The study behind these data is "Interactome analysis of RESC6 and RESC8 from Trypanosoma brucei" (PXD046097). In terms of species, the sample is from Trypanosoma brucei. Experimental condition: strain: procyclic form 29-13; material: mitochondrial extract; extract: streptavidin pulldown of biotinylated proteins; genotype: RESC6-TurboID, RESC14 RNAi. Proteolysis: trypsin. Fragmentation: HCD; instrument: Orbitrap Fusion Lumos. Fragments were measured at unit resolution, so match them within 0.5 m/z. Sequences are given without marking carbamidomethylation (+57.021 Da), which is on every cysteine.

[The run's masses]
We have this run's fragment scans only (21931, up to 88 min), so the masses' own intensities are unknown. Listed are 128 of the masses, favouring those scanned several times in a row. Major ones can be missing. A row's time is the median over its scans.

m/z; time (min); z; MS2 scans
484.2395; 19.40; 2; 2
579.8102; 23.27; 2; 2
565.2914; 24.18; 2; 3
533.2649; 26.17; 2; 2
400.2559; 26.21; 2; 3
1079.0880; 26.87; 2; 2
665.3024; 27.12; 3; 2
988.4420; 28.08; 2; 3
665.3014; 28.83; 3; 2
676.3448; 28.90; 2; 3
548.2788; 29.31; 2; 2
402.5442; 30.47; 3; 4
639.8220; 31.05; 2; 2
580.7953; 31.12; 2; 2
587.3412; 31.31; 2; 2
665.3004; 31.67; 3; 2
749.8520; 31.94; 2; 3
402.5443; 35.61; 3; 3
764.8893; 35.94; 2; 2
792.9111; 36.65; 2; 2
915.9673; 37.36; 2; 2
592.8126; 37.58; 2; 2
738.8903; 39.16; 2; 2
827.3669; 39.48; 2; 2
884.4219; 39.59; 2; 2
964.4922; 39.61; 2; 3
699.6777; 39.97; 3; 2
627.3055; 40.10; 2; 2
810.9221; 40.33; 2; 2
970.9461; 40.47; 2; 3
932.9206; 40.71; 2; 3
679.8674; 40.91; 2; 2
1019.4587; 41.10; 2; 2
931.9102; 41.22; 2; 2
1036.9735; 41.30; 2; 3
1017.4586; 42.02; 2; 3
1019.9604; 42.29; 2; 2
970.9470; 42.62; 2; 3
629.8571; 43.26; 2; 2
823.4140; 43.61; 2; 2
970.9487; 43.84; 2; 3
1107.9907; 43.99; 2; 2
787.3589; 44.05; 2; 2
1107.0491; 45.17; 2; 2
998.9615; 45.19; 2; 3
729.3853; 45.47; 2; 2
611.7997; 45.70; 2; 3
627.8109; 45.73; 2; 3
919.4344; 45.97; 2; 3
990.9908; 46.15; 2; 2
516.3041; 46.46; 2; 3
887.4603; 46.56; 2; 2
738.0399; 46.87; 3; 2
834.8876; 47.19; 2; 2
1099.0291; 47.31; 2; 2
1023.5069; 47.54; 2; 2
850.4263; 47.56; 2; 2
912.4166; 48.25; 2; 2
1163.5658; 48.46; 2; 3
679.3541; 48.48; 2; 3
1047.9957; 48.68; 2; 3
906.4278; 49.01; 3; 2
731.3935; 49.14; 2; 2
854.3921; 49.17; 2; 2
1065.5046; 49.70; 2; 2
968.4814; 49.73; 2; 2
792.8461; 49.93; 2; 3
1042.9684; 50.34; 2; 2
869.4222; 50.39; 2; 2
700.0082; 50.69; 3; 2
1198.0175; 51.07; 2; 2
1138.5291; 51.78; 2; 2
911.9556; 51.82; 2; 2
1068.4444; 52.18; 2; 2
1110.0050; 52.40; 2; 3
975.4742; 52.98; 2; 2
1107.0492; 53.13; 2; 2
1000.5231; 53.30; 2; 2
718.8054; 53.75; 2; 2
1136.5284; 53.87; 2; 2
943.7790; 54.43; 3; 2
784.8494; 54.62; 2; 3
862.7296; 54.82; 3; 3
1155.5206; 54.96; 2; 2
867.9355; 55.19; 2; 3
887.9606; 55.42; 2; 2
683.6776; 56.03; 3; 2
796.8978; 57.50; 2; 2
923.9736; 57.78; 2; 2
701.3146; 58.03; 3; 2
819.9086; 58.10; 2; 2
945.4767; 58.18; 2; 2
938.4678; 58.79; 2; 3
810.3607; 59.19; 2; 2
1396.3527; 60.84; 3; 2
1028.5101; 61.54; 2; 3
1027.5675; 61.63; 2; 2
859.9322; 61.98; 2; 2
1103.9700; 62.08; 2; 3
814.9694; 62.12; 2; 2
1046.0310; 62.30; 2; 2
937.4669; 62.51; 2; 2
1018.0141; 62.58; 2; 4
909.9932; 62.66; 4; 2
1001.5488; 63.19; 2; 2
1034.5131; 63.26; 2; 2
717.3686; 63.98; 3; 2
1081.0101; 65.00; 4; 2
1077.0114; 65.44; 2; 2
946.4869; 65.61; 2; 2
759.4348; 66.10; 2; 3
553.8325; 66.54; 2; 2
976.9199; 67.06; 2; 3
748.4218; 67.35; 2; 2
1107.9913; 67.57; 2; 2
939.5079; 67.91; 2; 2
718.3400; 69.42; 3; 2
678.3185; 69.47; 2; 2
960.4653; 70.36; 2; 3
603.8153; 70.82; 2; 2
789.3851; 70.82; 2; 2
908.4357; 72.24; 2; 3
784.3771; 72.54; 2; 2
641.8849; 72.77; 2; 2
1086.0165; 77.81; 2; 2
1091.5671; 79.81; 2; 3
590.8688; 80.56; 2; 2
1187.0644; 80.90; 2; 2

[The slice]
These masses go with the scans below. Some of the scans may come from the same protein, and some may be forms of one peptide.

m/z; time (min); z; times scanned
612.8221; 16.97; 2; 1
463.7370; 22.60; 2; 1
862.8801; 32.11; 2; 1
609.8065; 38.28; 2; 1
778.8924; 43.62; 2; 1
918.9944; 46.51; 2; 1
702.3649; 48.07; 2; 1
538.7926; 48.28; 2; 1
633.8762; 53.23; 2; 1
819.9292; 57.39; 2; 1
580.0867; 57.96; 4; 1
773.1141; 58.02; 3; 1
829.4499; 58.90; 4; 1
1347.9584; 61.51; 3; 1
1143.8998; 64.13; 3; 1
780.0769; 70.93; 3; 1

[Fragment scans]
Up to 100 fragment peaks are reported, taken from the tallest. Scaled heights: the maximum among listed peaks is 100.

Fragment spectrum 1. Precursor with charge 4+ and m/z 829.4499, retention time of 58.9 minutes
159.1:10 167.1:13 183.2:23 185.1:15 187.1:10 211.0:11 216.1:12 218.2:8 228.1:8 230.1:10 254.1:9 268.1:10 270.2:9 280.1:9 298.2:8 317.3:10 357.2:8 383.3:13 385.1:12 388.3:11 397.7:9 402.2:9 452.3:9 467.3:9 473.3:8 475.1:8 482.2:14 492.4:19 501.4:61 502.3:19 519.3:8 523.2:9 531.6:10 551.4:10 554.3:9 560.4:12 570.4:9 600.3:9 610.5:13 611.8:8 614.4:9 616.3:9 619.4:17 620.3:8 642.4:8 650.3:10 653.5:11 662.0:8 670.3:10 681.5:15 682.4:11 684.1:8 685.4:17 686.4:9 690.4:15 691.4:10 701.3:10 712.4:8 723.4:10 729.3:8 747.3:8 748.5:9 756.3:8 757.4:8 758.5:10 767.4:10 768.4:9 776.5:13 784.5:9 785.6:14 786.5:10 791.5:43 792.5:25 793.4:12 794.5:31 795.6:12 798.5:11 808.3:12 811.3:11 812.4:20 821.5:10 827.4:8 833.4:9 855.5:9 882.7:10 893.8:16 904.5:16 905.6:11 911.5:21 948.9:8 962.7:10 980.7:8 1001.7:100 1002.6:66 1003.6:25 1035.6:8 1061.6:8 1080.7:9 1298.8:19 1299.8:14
What each peak is: y2 +AK (218.2), y3 +V (317.3), y4 +A (388.3), y6 +CA (619.4), y7 +A (690.4), y8 +T (791.5), y9 +L (904.5), y10 +P (1001.7), y10 2+ (501.4), y13 +PSI (1298.8), b6 (610.5), b7 +A (681.5), b8 +I (794.5), b10 +VS (980.7), b16 2+ (784.5), b10-H2O (962.7), a7 (653.5), y6 iso1 (620.3), y8 iso1 (792.5), b8 iso1 (795.6), y9 iso1 (905.6), y10 iso1 (1002.6), y13 iso1 (1299.8)
Likeliest peptide: LTKPAVAIVSVSQGESQSFSPSIPLTACAAVAK, 99%
Protein: Aldehyde dehydrogenase domain-containing protein (Tb08.6H23.40, Q57U66)

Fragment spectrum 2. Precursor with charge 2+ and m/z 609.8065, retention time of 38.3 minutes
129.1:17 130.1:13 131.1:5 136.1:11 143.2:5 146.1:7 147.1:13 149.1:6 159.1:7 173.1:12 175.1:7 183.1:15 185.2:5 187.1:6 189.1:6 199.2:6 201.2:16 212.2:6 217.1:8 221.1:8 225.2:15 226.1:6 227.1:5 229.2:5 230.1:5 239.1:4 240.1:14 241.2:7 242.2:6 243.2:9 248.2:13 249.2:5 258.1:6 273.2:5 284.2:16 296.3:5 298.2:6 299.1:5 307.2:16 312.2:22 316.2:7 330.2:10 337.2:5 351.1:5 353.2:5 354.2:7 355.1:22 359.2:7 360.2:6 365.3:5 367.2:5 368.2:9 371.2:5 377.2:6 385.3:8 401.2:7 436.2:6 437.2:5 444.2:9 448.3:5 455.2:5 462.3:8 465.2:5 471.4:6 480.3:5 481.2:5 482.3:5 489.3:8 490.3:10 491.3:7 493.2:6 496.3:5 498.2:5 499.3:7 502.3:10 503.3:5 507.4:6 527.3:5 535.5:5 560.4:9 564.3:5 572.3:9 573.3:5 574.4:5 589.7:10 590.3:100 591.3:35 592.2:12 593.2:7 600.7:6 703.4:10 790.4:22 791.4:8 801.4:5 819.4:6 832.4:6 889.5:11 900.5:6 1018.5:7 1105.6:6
What each peak is: y1 +K (147.1), y2 +C (307.2), y3 +E (436.2), y4 +G (493.2), y5 +P (590.3), y6 +I (703.4), y7 +S (790.4), y8 +V (889.5), y9 +E (1018.5), y10 +S (1105.6), b2 +LS (201.2), b3 +E (330.2), y1-H2O (129.1), y5-H2O (572.3), b2-H2O (183.1), b3-H2O (312.2), b5-H2O (498.2), a2 (173.1), a4 (401.2), y5 iso1 (591.3), y7 iso1 (791.4)
Likeliest peptide: LSEVSIPGECK, 99%
Protein: Uncharacterized protein (Tb11.01.5480, Q382E6)

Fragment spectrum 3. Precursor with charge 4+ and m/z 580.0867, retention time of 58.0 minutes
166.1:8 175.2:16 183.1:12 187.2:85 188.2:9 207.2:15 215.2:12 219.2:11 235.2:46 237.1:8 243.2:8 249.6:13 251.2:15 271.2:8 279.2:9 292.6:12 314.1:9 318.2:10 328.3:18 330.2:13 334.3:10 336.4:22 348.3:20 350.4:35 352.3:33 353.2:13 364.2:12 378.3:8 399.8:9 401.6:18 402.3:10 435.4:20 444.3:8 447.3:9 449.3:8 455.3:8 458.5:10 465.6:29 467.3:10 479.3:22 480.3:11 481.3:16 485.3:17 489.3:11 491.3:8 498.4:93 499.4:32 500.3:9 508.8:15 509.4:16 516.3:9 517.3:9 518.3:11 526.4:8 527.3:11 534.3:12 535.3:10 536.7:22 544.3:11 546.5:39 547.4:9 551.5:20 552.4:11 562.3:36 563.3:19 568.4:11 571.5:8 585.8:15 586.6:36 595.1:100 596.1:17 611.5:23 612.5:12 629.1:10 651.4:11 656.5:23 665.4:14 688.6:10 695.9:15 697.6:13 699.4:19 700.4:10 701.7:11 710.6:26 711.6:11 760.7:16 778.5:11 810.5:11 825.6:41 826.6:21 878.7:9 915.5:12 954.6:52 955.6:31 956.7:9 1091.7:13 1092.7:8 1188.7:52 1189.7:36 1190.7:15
What each peak is: y1 +R (175.2), y4 +PIL (498.4), y5 +L (611.5), y6 +V (710.6), y7 +D (825.6), y8 +E (954.6), y9 +H (1091.7), y9 2+ (546.5), y10 +P (1188.7), y10 2+ (595.1), y11 2+ +I (651.4), y13 2+ +AF (760.7), y15 2+ +HV (878.7), b2 +TL (215.2), b3 +H (352.3), b4 +P (449.3), b5 +L (562.3), b6 +H (699.4), b6 2+ (350.4), b7 2+ +V (399.8), b8 2+ +A (435.4), y2-NH3 (271.2), y4-NH3 (481.3), b3-H2O (334.3), b5-H2O (544.3), a2 (187.2), y4 iso1 (499.4), y5 iso1 (612.5), b6 iso1 (700.4), y6 iso1 (711.6), y7 iso1 (826.6), y8 iso1 (955.6), y9 iso1 (1092.7), y10 iso1 (1189.7)
Likeliest peptide: TLHPLHVAFIPHEDVLPILR, 99%
Protein: Aldehyde dehydrogenase domain-containing protein (Tb08.6H23.40, Q57U66)

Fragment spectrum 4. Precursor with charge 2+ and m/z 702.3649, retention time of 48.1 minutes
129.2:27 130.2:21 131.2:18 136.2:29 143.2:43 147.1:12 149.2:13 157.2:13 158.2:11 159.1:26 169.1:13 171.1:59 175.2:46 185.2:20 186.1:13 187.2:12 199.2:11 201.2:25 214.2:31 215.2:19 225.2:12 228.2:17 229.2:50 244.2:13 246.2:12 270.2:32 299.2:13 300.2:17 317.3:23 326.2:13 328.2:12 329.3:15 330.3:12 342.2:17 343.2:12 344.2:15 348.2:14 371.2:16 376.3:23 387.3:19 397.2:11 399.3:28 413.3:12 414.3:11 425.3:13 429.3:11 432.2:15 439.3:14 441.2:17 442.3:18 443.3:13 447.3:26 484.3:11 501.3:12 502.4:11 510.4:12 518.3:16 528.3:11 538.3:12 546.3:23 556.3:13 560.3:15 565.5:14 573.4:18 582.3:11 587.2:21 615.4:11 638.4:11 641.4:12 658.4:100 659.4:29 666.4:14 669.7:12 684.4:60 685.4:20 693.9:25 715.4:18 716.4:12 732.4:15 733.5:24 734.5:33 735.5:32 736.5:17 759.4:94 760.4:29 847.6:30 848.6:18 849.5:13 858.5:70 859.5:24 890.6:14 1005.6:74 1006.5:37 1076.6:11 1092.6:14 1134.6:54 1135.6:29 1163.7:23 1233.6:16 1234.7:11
What each peak is: y1 +R (175.2), y2 +A (246.2), y3 +A (317.3), y4 +D (432.2), y6 +PE (658.4), y7 +T (759.4), y8 +V (858.5), y9 +F (1005.6), y10 +E (1134.6), y11 +V (1233.6), b2 +AV (171.1), b3 +V (270.2), b4 +E (399.3), b5 +F (546.3), y1-H2O (157.2), y2-H2O (228.2), y2-NH3 (229.2), y3-H2O (299.2), y6-NH3 (641.4), b5-H2O (528.3), a2 (143.2), a4 or y7-H2O 2+ (371.2), y6 iso1 (659.4), y7 iso1 (760.4), y8 iso1 (859.5), y9 iso1 (1006.5), y10 iso1 (1135.6), y11 iso1 (1234.7)
Likeliest peptide: AVVEFVTPEDAAR, 99%
Protein: RNA-binding protein, putative (Tb10.406.0050, Q389P7)

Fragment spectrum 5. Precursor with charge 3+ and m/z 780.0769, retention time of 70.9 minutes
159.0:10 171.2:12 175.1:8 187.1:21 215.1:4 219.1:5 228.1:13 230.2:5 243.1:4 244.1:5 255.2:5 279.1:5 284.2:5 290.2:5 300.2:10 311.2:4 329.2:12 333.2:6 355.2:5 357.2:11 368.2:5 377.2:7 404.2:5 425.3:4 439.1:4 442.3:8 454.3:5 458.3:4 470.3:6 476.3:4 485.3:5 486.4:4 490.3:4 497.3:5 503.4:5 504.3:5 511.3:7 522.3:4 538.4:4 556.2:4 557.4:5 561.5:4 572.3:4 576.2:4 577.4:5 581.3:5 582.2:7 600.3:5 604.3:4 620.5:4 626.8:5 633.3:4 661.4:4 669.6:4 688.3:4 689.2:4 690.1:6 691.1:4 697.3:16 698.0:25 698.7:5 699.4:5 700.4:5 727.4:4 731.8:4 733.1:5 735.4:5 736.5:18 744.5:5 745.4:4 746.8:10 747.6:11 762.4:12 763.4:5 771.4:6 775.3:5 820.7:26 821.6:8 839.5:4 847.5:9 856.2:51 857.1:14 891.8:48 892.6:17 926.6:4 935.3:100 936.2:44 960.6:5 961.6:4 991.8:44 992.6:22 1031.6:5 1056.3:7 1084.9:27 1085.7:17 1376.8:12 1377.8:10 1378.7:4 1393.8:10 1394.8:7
What each peak is: y1 +R (175.1), y5 2+ (300.2), y11 (1393.8), y11 2+ (697.3), y12 2+ +V (746.8), y13 2+ +F (820.7), y14 2+ +A (856.2), y15 2+ +A (891.8), y16 2+ +S (935.3), y17 2+ +L (991.8), y19 2+ +GE (1084.9), b2 +GL (171.2), b3 +G (228.1), b4 +E (357.2), b5 +L (470.3), b6 +S (557.4), b8 +AA (699.4), y6-NH3 (744.5), y11-NH3 (1376.8), a4 (329.2), y11-NH3 iso1 (1377.8), y11 iso1 (1394.8)
Likeliest peptide: GLGELSAAFVPVCEFYGPLRR, 99%
Protein: Uncharacterized protein (Tb11.01.5480, Q382E6)

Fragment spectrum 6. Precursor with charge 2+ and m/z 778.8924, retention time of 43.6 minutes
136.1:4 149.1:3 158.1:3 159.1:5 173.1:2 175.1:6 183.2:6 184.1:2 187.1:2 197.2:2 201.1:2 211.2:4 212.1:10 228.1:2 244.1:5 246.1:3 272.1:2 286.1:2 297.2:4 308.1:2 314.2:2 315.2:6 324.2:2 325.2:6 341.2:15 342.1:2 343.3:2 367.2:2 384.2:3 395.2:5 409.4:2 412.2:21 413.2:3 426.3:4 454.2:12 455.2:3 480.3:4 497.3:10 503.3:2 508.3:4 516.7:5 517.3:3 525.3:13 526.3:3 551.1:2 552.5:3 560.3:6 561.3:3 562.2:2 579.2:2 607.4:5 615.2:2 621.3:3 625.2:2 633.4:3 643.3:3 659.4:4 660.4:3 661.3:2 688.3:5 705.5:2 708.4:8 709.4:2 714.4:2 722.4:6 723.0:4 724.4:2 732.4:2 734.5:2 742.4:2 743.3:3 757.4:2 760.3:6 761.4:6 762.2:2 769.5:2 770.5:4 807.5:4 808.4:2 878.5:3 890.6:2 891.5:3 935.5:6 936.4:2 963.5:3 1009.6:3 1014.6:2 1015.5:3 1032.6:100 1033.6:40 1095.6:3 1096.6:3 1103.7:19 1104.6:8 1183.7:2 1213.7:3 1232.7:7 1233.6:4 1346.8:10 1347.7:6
What each peak is: y1 +R (175.1), y5 (621.3), y6 +S (708.4), y7 +V (807.5), y8 +A (878.5), y9 +G (935.5), y10 +P (1032.6), y11 +A (1103.7), y12 +E (1232.7), y13 +N (1346.8), b2 +LP (211.2), b3 +N (325.2), b4 +E (454.2), b5 +A (525.3), y1-NH3 (158.1), y10-H2O (1014.6), b3-NH3 (308.1), b5-NH3 (508.3), b8-H2O (732.4), a2 (183.2), a3 (297.2), a4 (426.3), a5 (497.3), b4 iso1 (455.2), b5 iso1 (526.3), y6 iso1 (709.4), y7 iso1 (808.4), y10 iso1 (1033.6), y11 iso1 (1104.6), y12 iso1 (1233.6), y13 iso1 (1347.7)
Likeliest peptide: LPNEAPGAVSSMVER, 99%
Protein: Aldehyde dehydrogenase domain-containing protein (Tb08.6H23.40, Q57U66)

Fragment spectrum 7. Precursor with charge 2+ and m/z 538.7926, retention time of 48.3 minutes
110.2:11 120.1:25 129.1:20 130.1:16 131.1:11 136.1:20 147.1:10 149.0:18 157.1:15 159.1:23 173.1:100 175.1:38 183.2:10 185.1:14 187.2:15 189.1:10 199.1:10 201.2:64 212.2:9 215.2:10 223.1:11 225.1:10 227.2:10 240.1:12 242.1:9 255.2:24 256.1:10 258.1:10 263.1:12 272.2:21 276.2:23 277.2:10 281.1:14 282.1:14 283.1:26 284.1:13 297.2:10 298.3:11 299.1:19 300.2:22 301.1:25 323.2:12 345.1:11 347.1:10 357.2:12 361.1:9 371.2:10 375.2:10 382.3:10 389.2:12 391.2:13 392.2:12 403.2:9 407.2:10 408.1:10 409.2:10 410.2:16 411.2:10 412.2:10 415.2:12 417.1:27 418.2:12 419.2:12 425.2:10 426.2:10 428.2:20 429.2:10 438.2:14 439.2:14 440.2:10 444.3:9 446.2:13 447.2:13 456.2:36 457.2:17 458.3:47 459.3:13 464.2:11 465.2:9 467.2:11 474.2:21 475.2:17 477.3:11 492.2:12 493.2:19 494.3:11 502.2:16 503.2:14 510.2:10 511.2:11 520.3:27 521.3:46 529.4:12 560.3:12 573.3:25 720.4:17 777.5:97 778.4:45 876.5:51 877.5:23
What each peak is: y1 +R (175.1), y3 +VP (371.2), y4 +S (458.3), y5 +D (573.3), y6 +F (720.4), y7 +G (777.5), y8 +V (876.5), b2 +SL (201.2), b3 +V (300.2), b4 +G (357.2), y1-H2O (157.1), y2-NH3 (255.2), b2-H2O (183.2), a2 (173.1), y2 or a3 (272.2), immonium F (120.1), y4 iso1 (459.3), y7 iso1 (778.4), y8 iso1 (877.5)
Likeliest peptide: SLVGFDSVPR, 99%
Protein: Uncharacterized protein (Tb11.01.4590, Q382Q7)

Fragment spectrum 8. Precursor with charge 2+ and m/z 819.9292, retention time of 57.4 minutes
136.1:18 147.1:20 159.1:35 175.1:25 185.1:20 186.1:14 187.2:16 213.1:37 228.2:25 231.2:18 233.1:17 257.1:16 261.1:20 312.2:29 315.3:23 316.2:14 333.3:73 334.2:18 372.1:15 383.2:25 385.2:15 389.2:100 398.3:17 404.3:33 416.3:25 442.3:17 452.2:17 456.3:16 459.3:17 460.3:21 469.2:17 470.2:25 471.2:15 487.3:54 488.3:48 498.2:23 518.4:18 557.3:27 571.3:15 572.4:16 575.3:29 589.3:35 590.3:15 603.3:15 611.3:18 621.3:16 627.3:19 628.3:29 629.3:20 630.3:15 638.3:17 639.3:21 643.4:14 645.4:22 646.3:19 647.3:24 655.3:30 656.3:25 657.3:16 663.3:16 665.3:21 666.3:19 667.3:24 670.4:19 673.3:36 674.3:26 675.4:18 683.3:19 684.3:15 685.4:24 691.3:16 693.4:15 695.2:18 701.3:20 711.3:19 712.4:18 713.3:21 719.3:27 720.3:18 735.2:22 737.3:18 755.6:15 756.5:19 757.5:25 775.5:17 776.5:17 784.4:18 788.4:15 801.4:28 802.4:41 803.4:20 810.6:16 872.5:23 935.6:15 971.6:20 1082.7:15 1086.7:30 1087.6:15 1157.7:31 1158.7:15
What each peak is: y1 +R (175.1), y4 +NAV (459.3), y5 +L (572.4), y6 +A (643.4), y7 +N (757.5), y8 +D (872.5), y9 +V (971.6), y10 +D (1086.7), y11 +A (1157.7), b4 (383.2), y10 iso1 (1087.6), y11 iso1 (1158.7)
Likeliest peptide: AVPDVADVDNALNAVR, 90%
Protein: Uncharacterized protein (Tb09.160.0790, Q38FW0)

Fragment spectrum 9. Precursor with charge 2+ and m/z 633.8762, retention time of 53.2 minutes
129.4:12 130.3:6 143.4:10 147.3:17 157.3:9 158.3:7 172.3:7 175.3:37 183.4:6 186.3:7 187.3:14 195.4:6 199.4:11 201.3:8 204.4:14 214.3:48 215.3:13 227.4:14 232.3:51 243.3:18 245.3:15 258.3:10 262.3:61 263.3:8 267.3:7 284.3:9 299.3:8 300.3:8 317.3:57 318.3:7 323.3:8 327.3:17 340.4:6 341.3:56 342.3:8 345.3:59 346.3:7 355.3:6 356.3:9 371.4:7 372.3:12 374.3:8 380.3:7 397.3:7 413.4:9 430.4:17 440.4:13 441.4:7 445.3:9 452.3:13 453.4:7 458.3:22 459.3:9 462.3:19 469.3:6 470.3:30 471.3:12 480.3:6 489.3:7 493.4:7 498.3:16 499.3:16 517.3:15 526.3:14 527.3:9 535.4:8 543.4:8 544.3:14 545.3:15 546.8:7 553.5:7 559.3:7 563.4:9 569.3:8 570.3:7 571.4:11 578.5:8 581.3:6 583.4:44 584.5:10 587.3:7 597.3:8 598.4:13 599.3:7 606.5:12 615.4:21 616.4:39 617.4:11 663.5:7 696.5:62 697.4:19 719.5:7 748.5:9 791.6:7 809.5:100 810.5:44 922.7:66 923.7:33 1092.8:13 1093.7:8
What each peak is: y1 +K (147.3), y2 +G (204.4), y3 +H (341.3), y4 +E (470.3), y5 +L (583.4), y6 +L (696.5), y7 +L (809.5), y8 +I (922.7), y10 +GL (1092.8), b2 +SS (175.3), b3 +G (232.3), b4 +L (345.3), b5 +I (458.3), b6 +L (571.4), y3-H2O (323.3), y4-H2O (452.3), y7-H2O (791.6), b3-H2O (214.3), b4-H2O (327.3), b5-H2O (440.4), b6-H2O (553.5), a5 (430.4), b5 iso1 (459.3), y4 iso1 (471.3), y5 iso1 (584.5), y6 iso1 (697.4), y7 iso1 (810.5), y8 iso1 (923.7), y10 iso1 (1093.7)
Likeliest peptide: SSGLILLLEHGK, 99%
Protein: Methyltransferase type 11 domain-containing protein (Tb09.211.4740, Q38D36)

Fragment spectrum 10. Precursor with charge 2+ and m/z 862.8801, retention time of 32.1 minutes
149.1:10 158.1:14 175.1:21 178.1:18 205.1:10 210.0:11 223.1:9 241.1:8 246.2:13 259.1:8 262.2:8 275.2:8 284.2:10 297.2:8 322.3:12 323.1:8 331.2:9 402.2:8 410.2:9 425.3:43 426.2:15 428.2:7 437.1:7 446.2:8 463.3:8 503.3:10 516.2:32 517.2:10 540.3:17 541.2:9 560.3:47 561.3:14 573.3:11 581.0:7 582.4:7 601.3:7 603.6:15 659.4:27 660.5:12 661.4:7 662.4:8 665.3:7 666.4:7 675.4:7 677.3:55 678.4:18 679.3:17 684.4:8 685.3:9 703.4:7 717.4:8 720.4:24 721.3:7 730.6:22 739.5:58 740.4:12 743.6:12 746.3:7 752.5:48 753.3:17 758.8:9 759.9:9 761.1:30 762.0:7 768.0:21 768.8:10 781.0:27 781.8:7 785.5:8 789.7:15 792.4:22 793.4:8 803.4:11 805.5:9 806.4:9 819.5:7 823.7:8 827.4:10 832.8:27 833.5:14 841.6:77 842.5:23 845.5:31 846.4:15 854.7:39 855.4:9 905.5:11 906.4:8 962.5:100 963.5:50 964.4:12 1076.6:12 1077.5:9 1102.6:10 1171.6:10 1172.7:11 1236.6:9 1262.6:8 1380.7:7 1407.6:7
What each peak is: y1 +R (175.1), y2 +S (262.2), y3 +Y (425.3), y4 +D (540.3), y5 +H (677.3), y6 +D (792.4), y7 +L (905.5), y8 +G (962.5), y9 2+ +R[Deamidated] (560.3), y13 2+ (761.1), y14 2+ +G (789.7), b2 +FG (205.1), b5 +PGS (446.2), y5-H2O (659.4), y10-NH3 (1262.6), y12-H2O 2+ (703.4), b3-H2O (284.2), b5-H2O (428.2), b7-NH3 (746.3), b8-NH3 (803.4), a4 (331.2), y3 iso1 (426.2), y5-H2O iso1 (660.5), y5 iso1 (678.4), y6 iso1 (793.4), y8 iso1 (963.5)
Likeliest peptide: FGPGSCR[Deamidated]GLDHDYSR, 90%

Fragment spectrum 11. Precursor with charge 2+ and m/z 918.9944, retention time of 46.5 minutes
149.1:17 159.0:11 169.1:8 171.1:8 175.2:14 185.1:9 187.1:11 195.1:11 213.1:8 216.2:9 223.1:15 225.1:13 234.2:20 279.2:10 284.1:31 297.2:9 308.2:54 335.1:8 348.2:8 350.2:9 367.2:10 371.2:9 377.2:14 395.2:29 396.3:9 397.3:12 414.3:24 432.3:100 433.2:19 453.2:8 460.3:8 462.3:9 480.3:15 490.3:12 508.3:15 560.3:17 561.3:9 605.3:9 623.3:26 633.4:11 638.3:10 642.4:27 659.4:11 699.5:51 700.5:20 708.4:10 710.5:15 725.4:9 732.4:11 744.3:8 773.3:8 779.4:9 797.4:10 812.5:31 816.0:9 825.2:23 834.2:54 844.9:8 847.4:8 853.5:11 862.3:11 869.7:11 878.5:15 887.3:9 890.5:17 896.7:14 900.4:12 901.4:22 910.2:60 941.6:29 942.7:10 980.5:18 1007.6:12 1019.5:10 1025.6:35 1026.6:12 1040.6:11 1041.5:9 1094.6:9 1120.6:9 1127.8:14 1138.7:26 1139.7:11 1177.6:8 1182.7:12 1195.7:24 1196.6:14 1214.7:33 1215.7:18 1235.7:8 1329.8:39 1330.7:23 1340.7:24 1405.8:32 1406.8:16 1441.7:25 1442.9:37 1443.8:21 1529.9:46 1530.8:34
What each peak is: y2 +SK (234.2), y3 +T (335.1), y4 +P (432.3), y6 +PL (642.4), y7 +G (699.5), y8 +L (812.5), y9 +E (941.6), y10 +V (1040.6), y11 +S (1127.8), y12 +S (1214.7), y13 +D (1329.8), y14 +L (1442.9), y15 +S (1529.9), y16 2+ +H (834.2), b2 +IG (171.1), b3 +H (308.2), b4 +S (395.2), b5 +L (508.3), b6 +D (623.3), b7 +S (710.5), b8 +S (797.4), b10 +VE (1025.6), b11 +L (1138.7), b12 +G (1195.7), b14 +PL (1405.8), y2-H2O (216.2), y4-H2O (414.3), b4-H2O (377.2), b5-H2O (490.3), b6-H2O (605.3), b8-H2O (779.4), b9-H2O (878.5), b10-H2O (1007.6), b11-H2O (1120.6), b12-H2O (1177.6), a4 (367.2), a5 (480.3), parent-H2O 2+ (910.2), b4 iso1 (396.3), y4 iso1 (433.2), y7 iso1 (700.5), y9 iso1 (942.7), b10 iso1 (1026.6), b11 iso1 (1139.7), b12 iso1 (1196.6), y12 iso1 (1215.7), y13 iso1 (1330.7), b14 iso1 (1406.8), y14 iso1 (1443.8), y15 iso1 (1530.8)
Likeliest peptide: IGHSLDSSVELGPLPTSK, 99%
Protein: Aldehyde dehydrogenase domain-containing protein (Tb08.6H23.40, Q57U66)

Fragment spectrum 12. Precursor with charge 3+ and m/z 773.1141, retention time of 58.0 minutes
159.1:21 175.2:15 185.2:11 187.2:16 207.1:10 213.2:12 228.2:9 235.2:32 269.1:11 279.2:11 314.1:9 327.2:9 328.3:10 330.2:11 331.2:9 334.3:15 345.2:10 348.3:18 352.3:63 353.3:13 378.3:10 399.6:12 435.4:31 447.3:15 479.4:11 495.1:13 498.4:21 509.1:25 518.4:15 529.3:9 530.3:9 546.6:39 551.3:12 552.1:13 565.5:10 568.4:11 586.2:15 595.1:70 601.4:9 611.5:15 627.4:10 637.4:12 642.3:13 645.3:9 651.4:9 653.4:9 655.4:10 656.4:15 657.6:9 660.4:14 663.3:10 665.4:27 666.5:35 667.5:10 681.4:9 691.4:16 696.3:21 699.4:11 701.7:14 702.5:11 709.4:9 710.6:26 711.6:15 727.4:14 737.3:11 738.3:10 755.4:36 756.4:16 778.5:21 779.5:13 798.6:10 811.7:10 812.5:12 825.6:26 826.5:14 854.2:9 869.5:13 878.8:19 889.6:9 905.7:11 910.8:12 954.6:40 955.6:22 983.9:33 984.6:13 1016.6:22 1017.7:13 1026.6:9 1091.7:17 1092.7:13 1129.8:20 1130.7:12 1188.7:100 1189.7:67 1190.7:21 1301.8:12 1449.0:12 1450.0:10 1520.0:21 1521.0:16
Same neutral mass as scan 3, in a different charge state and at about the same time. Recurring here: scan 3's y7, y8, y9, y9 2+, y10, y10 2+, y11 2+ and y15 2+.
What each peak is: y1 +R (175.2), y4 +PIL (498.4), y5 +L (611.5), y6 +V (710.6), y7 +D (825.6), y8 +E (954.6), y9 +H (1091.7), y9 2+ (546.6), y10 +P (1188.7), y10 2+ (595.1), y11 +I (1301.8), y11 2+ (651.4), y12 +F (1449.0), y13 +A (1520.0), y15 2+ +HV (878.8), y17 2+ +PL (983.9), b3 +TLH (352.3), b6 +PLH (699.4), b7 +V (798.6), b8 +A (869.5), b8 2+ (435.4), b9 +F (1016.6), b10 +I (1129.8), b10 2+ (565.5), b15 2+ (854.2), b16 2+ +L (910.8), b3-H2O (334.3), b6-H2O (681.4), a2 (187.2), b3 iso1 (353.3), y6 iso1 (711.6), y7 iso1 (826.5), y8 iso1 (955.6), b9 iso1 (1017.7), y9 iso1 (1092.7), b10 iso1 (1130.7), y10 iso1 (1189.7), y12 iso1 (1450.0), y13 iso1 (1521.0)
Likeliest peptide: TLHPLHVAFIPHEDVLPILR, 99%
Protein: Aldehyde dehydrogenase domain-containing protein (Tb08.6H23.40, Q57U66)

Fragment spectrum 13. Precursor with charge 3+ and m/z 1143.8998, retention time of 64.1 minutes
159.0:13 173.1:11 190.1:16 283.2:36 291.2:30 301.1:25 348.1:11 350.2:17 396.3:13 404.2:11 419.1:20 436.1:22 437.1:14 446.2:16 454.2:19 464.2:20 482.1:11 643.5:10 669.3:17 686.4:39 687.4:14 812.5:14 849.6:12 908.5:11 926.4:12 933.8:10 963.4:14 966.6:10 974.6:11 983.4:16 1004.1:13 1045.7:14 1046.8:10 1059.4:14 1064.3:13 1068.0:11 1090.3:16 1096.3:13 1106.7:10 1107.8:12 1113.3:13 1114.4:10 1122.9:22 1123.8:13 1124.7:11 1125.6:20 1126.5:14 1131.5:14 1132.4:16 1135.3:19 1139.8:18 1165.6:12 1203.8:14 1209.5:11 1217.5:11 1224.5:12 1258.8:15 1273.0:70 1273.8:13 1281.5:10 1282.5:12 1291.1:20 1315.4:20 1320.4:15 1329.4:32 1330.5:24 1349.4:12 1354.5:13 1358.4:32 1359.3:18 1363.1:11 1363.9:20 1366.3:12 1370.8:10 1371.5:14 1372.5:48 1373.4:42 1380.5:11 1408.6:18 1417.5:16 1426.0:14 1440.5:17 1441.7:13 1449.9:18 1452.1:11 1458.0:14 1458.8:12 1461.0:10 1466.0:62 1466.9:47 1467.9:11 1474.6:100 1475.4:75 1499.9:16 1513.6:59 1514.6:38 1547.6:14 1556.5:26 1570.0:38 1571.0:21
What each peak is: nothing assigned
Likeliest peptide: unidentified

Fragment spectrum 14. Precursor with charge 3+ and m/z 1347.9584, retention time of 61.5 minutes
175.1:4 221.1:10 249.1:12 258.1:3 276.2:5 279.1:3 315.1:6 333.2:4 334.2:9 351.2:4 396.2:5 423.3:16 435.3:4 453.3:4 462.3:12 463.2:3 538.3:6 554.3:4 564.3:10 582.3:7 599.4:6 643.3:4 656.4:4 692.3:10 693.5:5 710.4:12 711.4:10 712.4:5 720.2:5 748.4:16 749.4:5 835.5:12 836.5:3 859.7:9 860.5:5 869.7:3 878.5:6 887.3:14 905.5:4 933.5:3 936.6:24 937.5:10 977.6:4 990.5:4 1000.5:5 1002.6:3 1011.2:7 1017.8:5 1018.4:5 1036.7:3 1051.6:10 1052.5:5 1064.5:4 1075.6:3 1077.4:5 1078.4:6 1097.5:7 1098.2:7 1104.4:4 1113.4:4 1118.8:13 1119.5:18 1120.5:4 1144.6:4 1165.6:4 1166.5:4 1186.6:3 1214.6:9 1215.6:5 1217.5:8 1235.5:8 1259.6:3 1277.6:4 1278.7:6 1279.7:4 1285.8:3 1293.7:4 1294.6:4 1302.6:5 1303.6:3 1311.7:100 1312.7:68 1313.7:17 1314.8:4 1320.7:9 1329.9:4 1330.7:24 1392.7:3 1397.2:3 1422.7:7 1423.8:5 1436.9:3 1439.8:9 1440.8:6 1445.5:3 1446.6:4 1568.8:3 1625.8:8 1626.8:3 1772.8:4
What each peak is: nothing assigned
Likeliest peptide: none found

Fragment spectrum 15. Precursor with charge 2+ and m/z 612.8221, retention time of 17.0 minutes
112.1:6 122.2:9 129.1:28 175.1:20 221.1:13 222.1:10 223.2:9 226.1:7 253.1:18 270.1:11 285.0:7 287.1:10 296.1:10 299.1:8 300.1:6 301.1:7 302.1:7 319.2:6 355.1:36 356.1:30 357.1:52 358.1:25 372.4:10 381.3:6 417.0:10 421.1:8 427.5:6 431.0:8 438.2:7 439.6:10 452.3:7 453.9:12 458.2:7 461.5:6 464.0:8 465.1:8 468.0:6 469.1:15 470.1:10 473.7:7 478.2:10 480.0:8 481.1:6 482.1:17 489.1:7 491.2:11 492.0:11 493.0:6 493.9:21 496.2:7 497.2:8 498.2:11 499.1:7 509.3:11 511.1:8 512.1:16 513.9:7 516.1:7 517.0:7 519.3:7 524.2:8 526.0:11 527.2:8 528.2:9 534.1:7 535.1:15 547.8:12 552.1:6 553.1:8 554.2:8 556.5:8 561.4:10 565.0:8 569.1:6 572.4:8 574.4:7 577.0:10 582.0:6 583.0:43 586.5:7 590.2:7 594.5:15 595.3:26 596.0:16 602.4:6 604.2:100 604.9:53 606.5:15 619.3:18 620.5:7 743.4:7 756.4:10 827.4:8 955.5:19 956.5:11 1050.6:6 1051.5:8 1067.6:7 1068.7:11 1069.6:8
What each peak is: y1 +R (175.1), y3 +SG (319.2), y4 +Y (482.1), y5 +H (619.3), y6 +H (756.4), y7 +A (827.4), y8 +Q (955.5), y8 2+ (478.2), y9 2+ +R (556.5), b2 +LR (270.1), b4 +QA (469.1), b5 +H (606.5), b6 +H (743.4), b9 +YSG (1050.6), b2-NH3 (253.1), b3-NH3 (381.3), b4-NH3 (452.3), parent-H2O 2+ (604.2), y5 iso1 (620.5), y8 iso1 (956.5)
Likeliest peptide: LRQAHHYSGR, 99%
Protein: Aldehyde dehydrogenase domain-containing protein (Tb08.6H23.40, Q57U66)

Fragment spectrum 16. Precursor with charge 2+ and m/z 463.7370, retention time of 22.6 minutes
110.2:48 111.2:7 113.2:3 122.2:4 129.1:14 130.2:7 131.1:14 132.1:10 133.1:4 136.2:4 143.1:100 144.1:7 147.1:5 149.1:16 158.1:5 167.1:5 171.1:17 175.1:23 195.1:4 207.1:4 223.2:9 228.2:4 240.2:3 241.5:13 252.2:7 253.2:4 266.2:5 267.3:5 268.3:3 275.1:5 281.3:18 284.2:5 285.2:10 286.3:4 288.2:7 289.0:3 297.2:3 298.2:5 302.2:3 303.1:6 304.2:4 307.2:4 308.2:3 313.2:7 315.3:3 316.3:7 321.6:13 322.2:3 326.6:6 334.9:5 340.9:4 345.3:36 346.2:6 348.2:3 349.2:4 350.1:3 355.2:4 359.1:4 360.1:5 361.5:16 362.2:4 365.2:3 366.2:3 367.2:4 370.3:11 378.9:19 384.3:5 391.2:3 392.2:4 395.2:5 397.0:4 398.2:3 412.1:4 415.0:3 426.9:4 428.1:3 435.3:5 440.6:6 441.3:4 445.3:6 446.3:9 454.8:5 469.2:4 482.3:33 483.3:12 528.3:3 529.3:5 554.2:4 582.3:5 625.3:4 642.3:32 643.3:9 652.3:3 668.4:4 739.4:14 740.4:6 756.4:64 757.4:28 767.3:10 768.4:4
What each peak is: y1 +R (175.1), y2 +I (288.2), y3 +G (345.3), y4 +H (482.3), y5 +C (642.3), y6 +N (756.4), y6 2+ (378.9), b2 +GI (171.1), b3 +N (285.2), b4 +C (445.3), b5 +H (582.3), y1-NH3 (158.1), y5-NH3 (625.3), y6-NH3 (739.4), a2 (143.1), immonium H (110.2), y4 iso1 (483.3), y5 iso1 (643.3), y6-NH3 iso1 (740.4), y6 iso1 (757.4)
Likeliest peptide: GINCHGIR, 99%
Protein: Aldehyde dehydrogenase domain-containing protein (Tb08.6H23.40, Q57U66)

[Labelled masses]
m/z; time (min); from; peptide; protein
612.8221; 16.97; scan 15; LRQAHHYSGR; Tb08.6H23.40
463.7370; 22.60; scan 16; GINCHGIR; Tb08.6H23.40
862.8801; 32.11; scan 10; FGPGSCR[Deamidated]GLDHDYSR; -
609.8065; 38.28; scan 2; LSEVSIPGECK; Uncharacterized protein (Q382E6)
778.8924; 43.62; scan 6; LPNEAPGAVSSMVER; Tb08.6H23.40
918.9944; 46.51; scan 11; IGHSLDSSVELGPLPTSK; Tb08.6H23.40
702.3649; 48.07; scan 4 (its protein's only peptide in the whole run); AVVEFVTPEDAAR; RNA-binding protein, putative (Q389P7) (rests on one peptide)
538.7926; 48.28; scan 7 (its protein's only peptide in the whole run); SLVGFDSVPR; Uncharacterized protein (Q382Q7) (rests on one peptide)
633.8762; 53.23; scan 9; SSGLILLLEHGK; Methyltransferase type 11 domain-containing protein (Q38D36)
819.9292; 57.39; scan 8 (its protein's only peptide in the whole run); AVPDVADVDNALNAVR; Uncharacterized protein (Q38FW0) (rests on one peptide)
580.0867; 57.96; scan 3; TLHPLHVAFIPHEDVLPILR; Tb08.6H23.40
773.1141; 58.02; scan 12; TLHPLHVAFIPHEDVLPILR; Tb08.6H23.40
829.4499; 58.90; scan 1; LTKPAVAIVSVSQGESQSFSPSIPLTACAAVAK; Tb08.6H23.40
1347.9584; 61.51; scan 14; no label; -
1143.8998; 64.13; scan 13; no label; -
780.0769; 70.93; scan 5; GLGELSAAFVPVCEFYGPLRR; Uncharacterized protein (Q382E6)

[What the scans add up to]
- Scans 1, 3, 6, 11, 12, 15 and 16: 6 peptides of Aldehyde dehydrogenase domain-containing protein (Tb08.6H23.40, Q57U66). These scans cover residues 41-50, 178-185, 345-377, 403-422, 433-450 and 499-513 of its 559 residues.
- Scans 2 and 5: 2 peptides of Uncharacterized protein (Tb11.01.5480, Q382E6). These scans cover residues 157-167 and 242-262 of its 265 residues.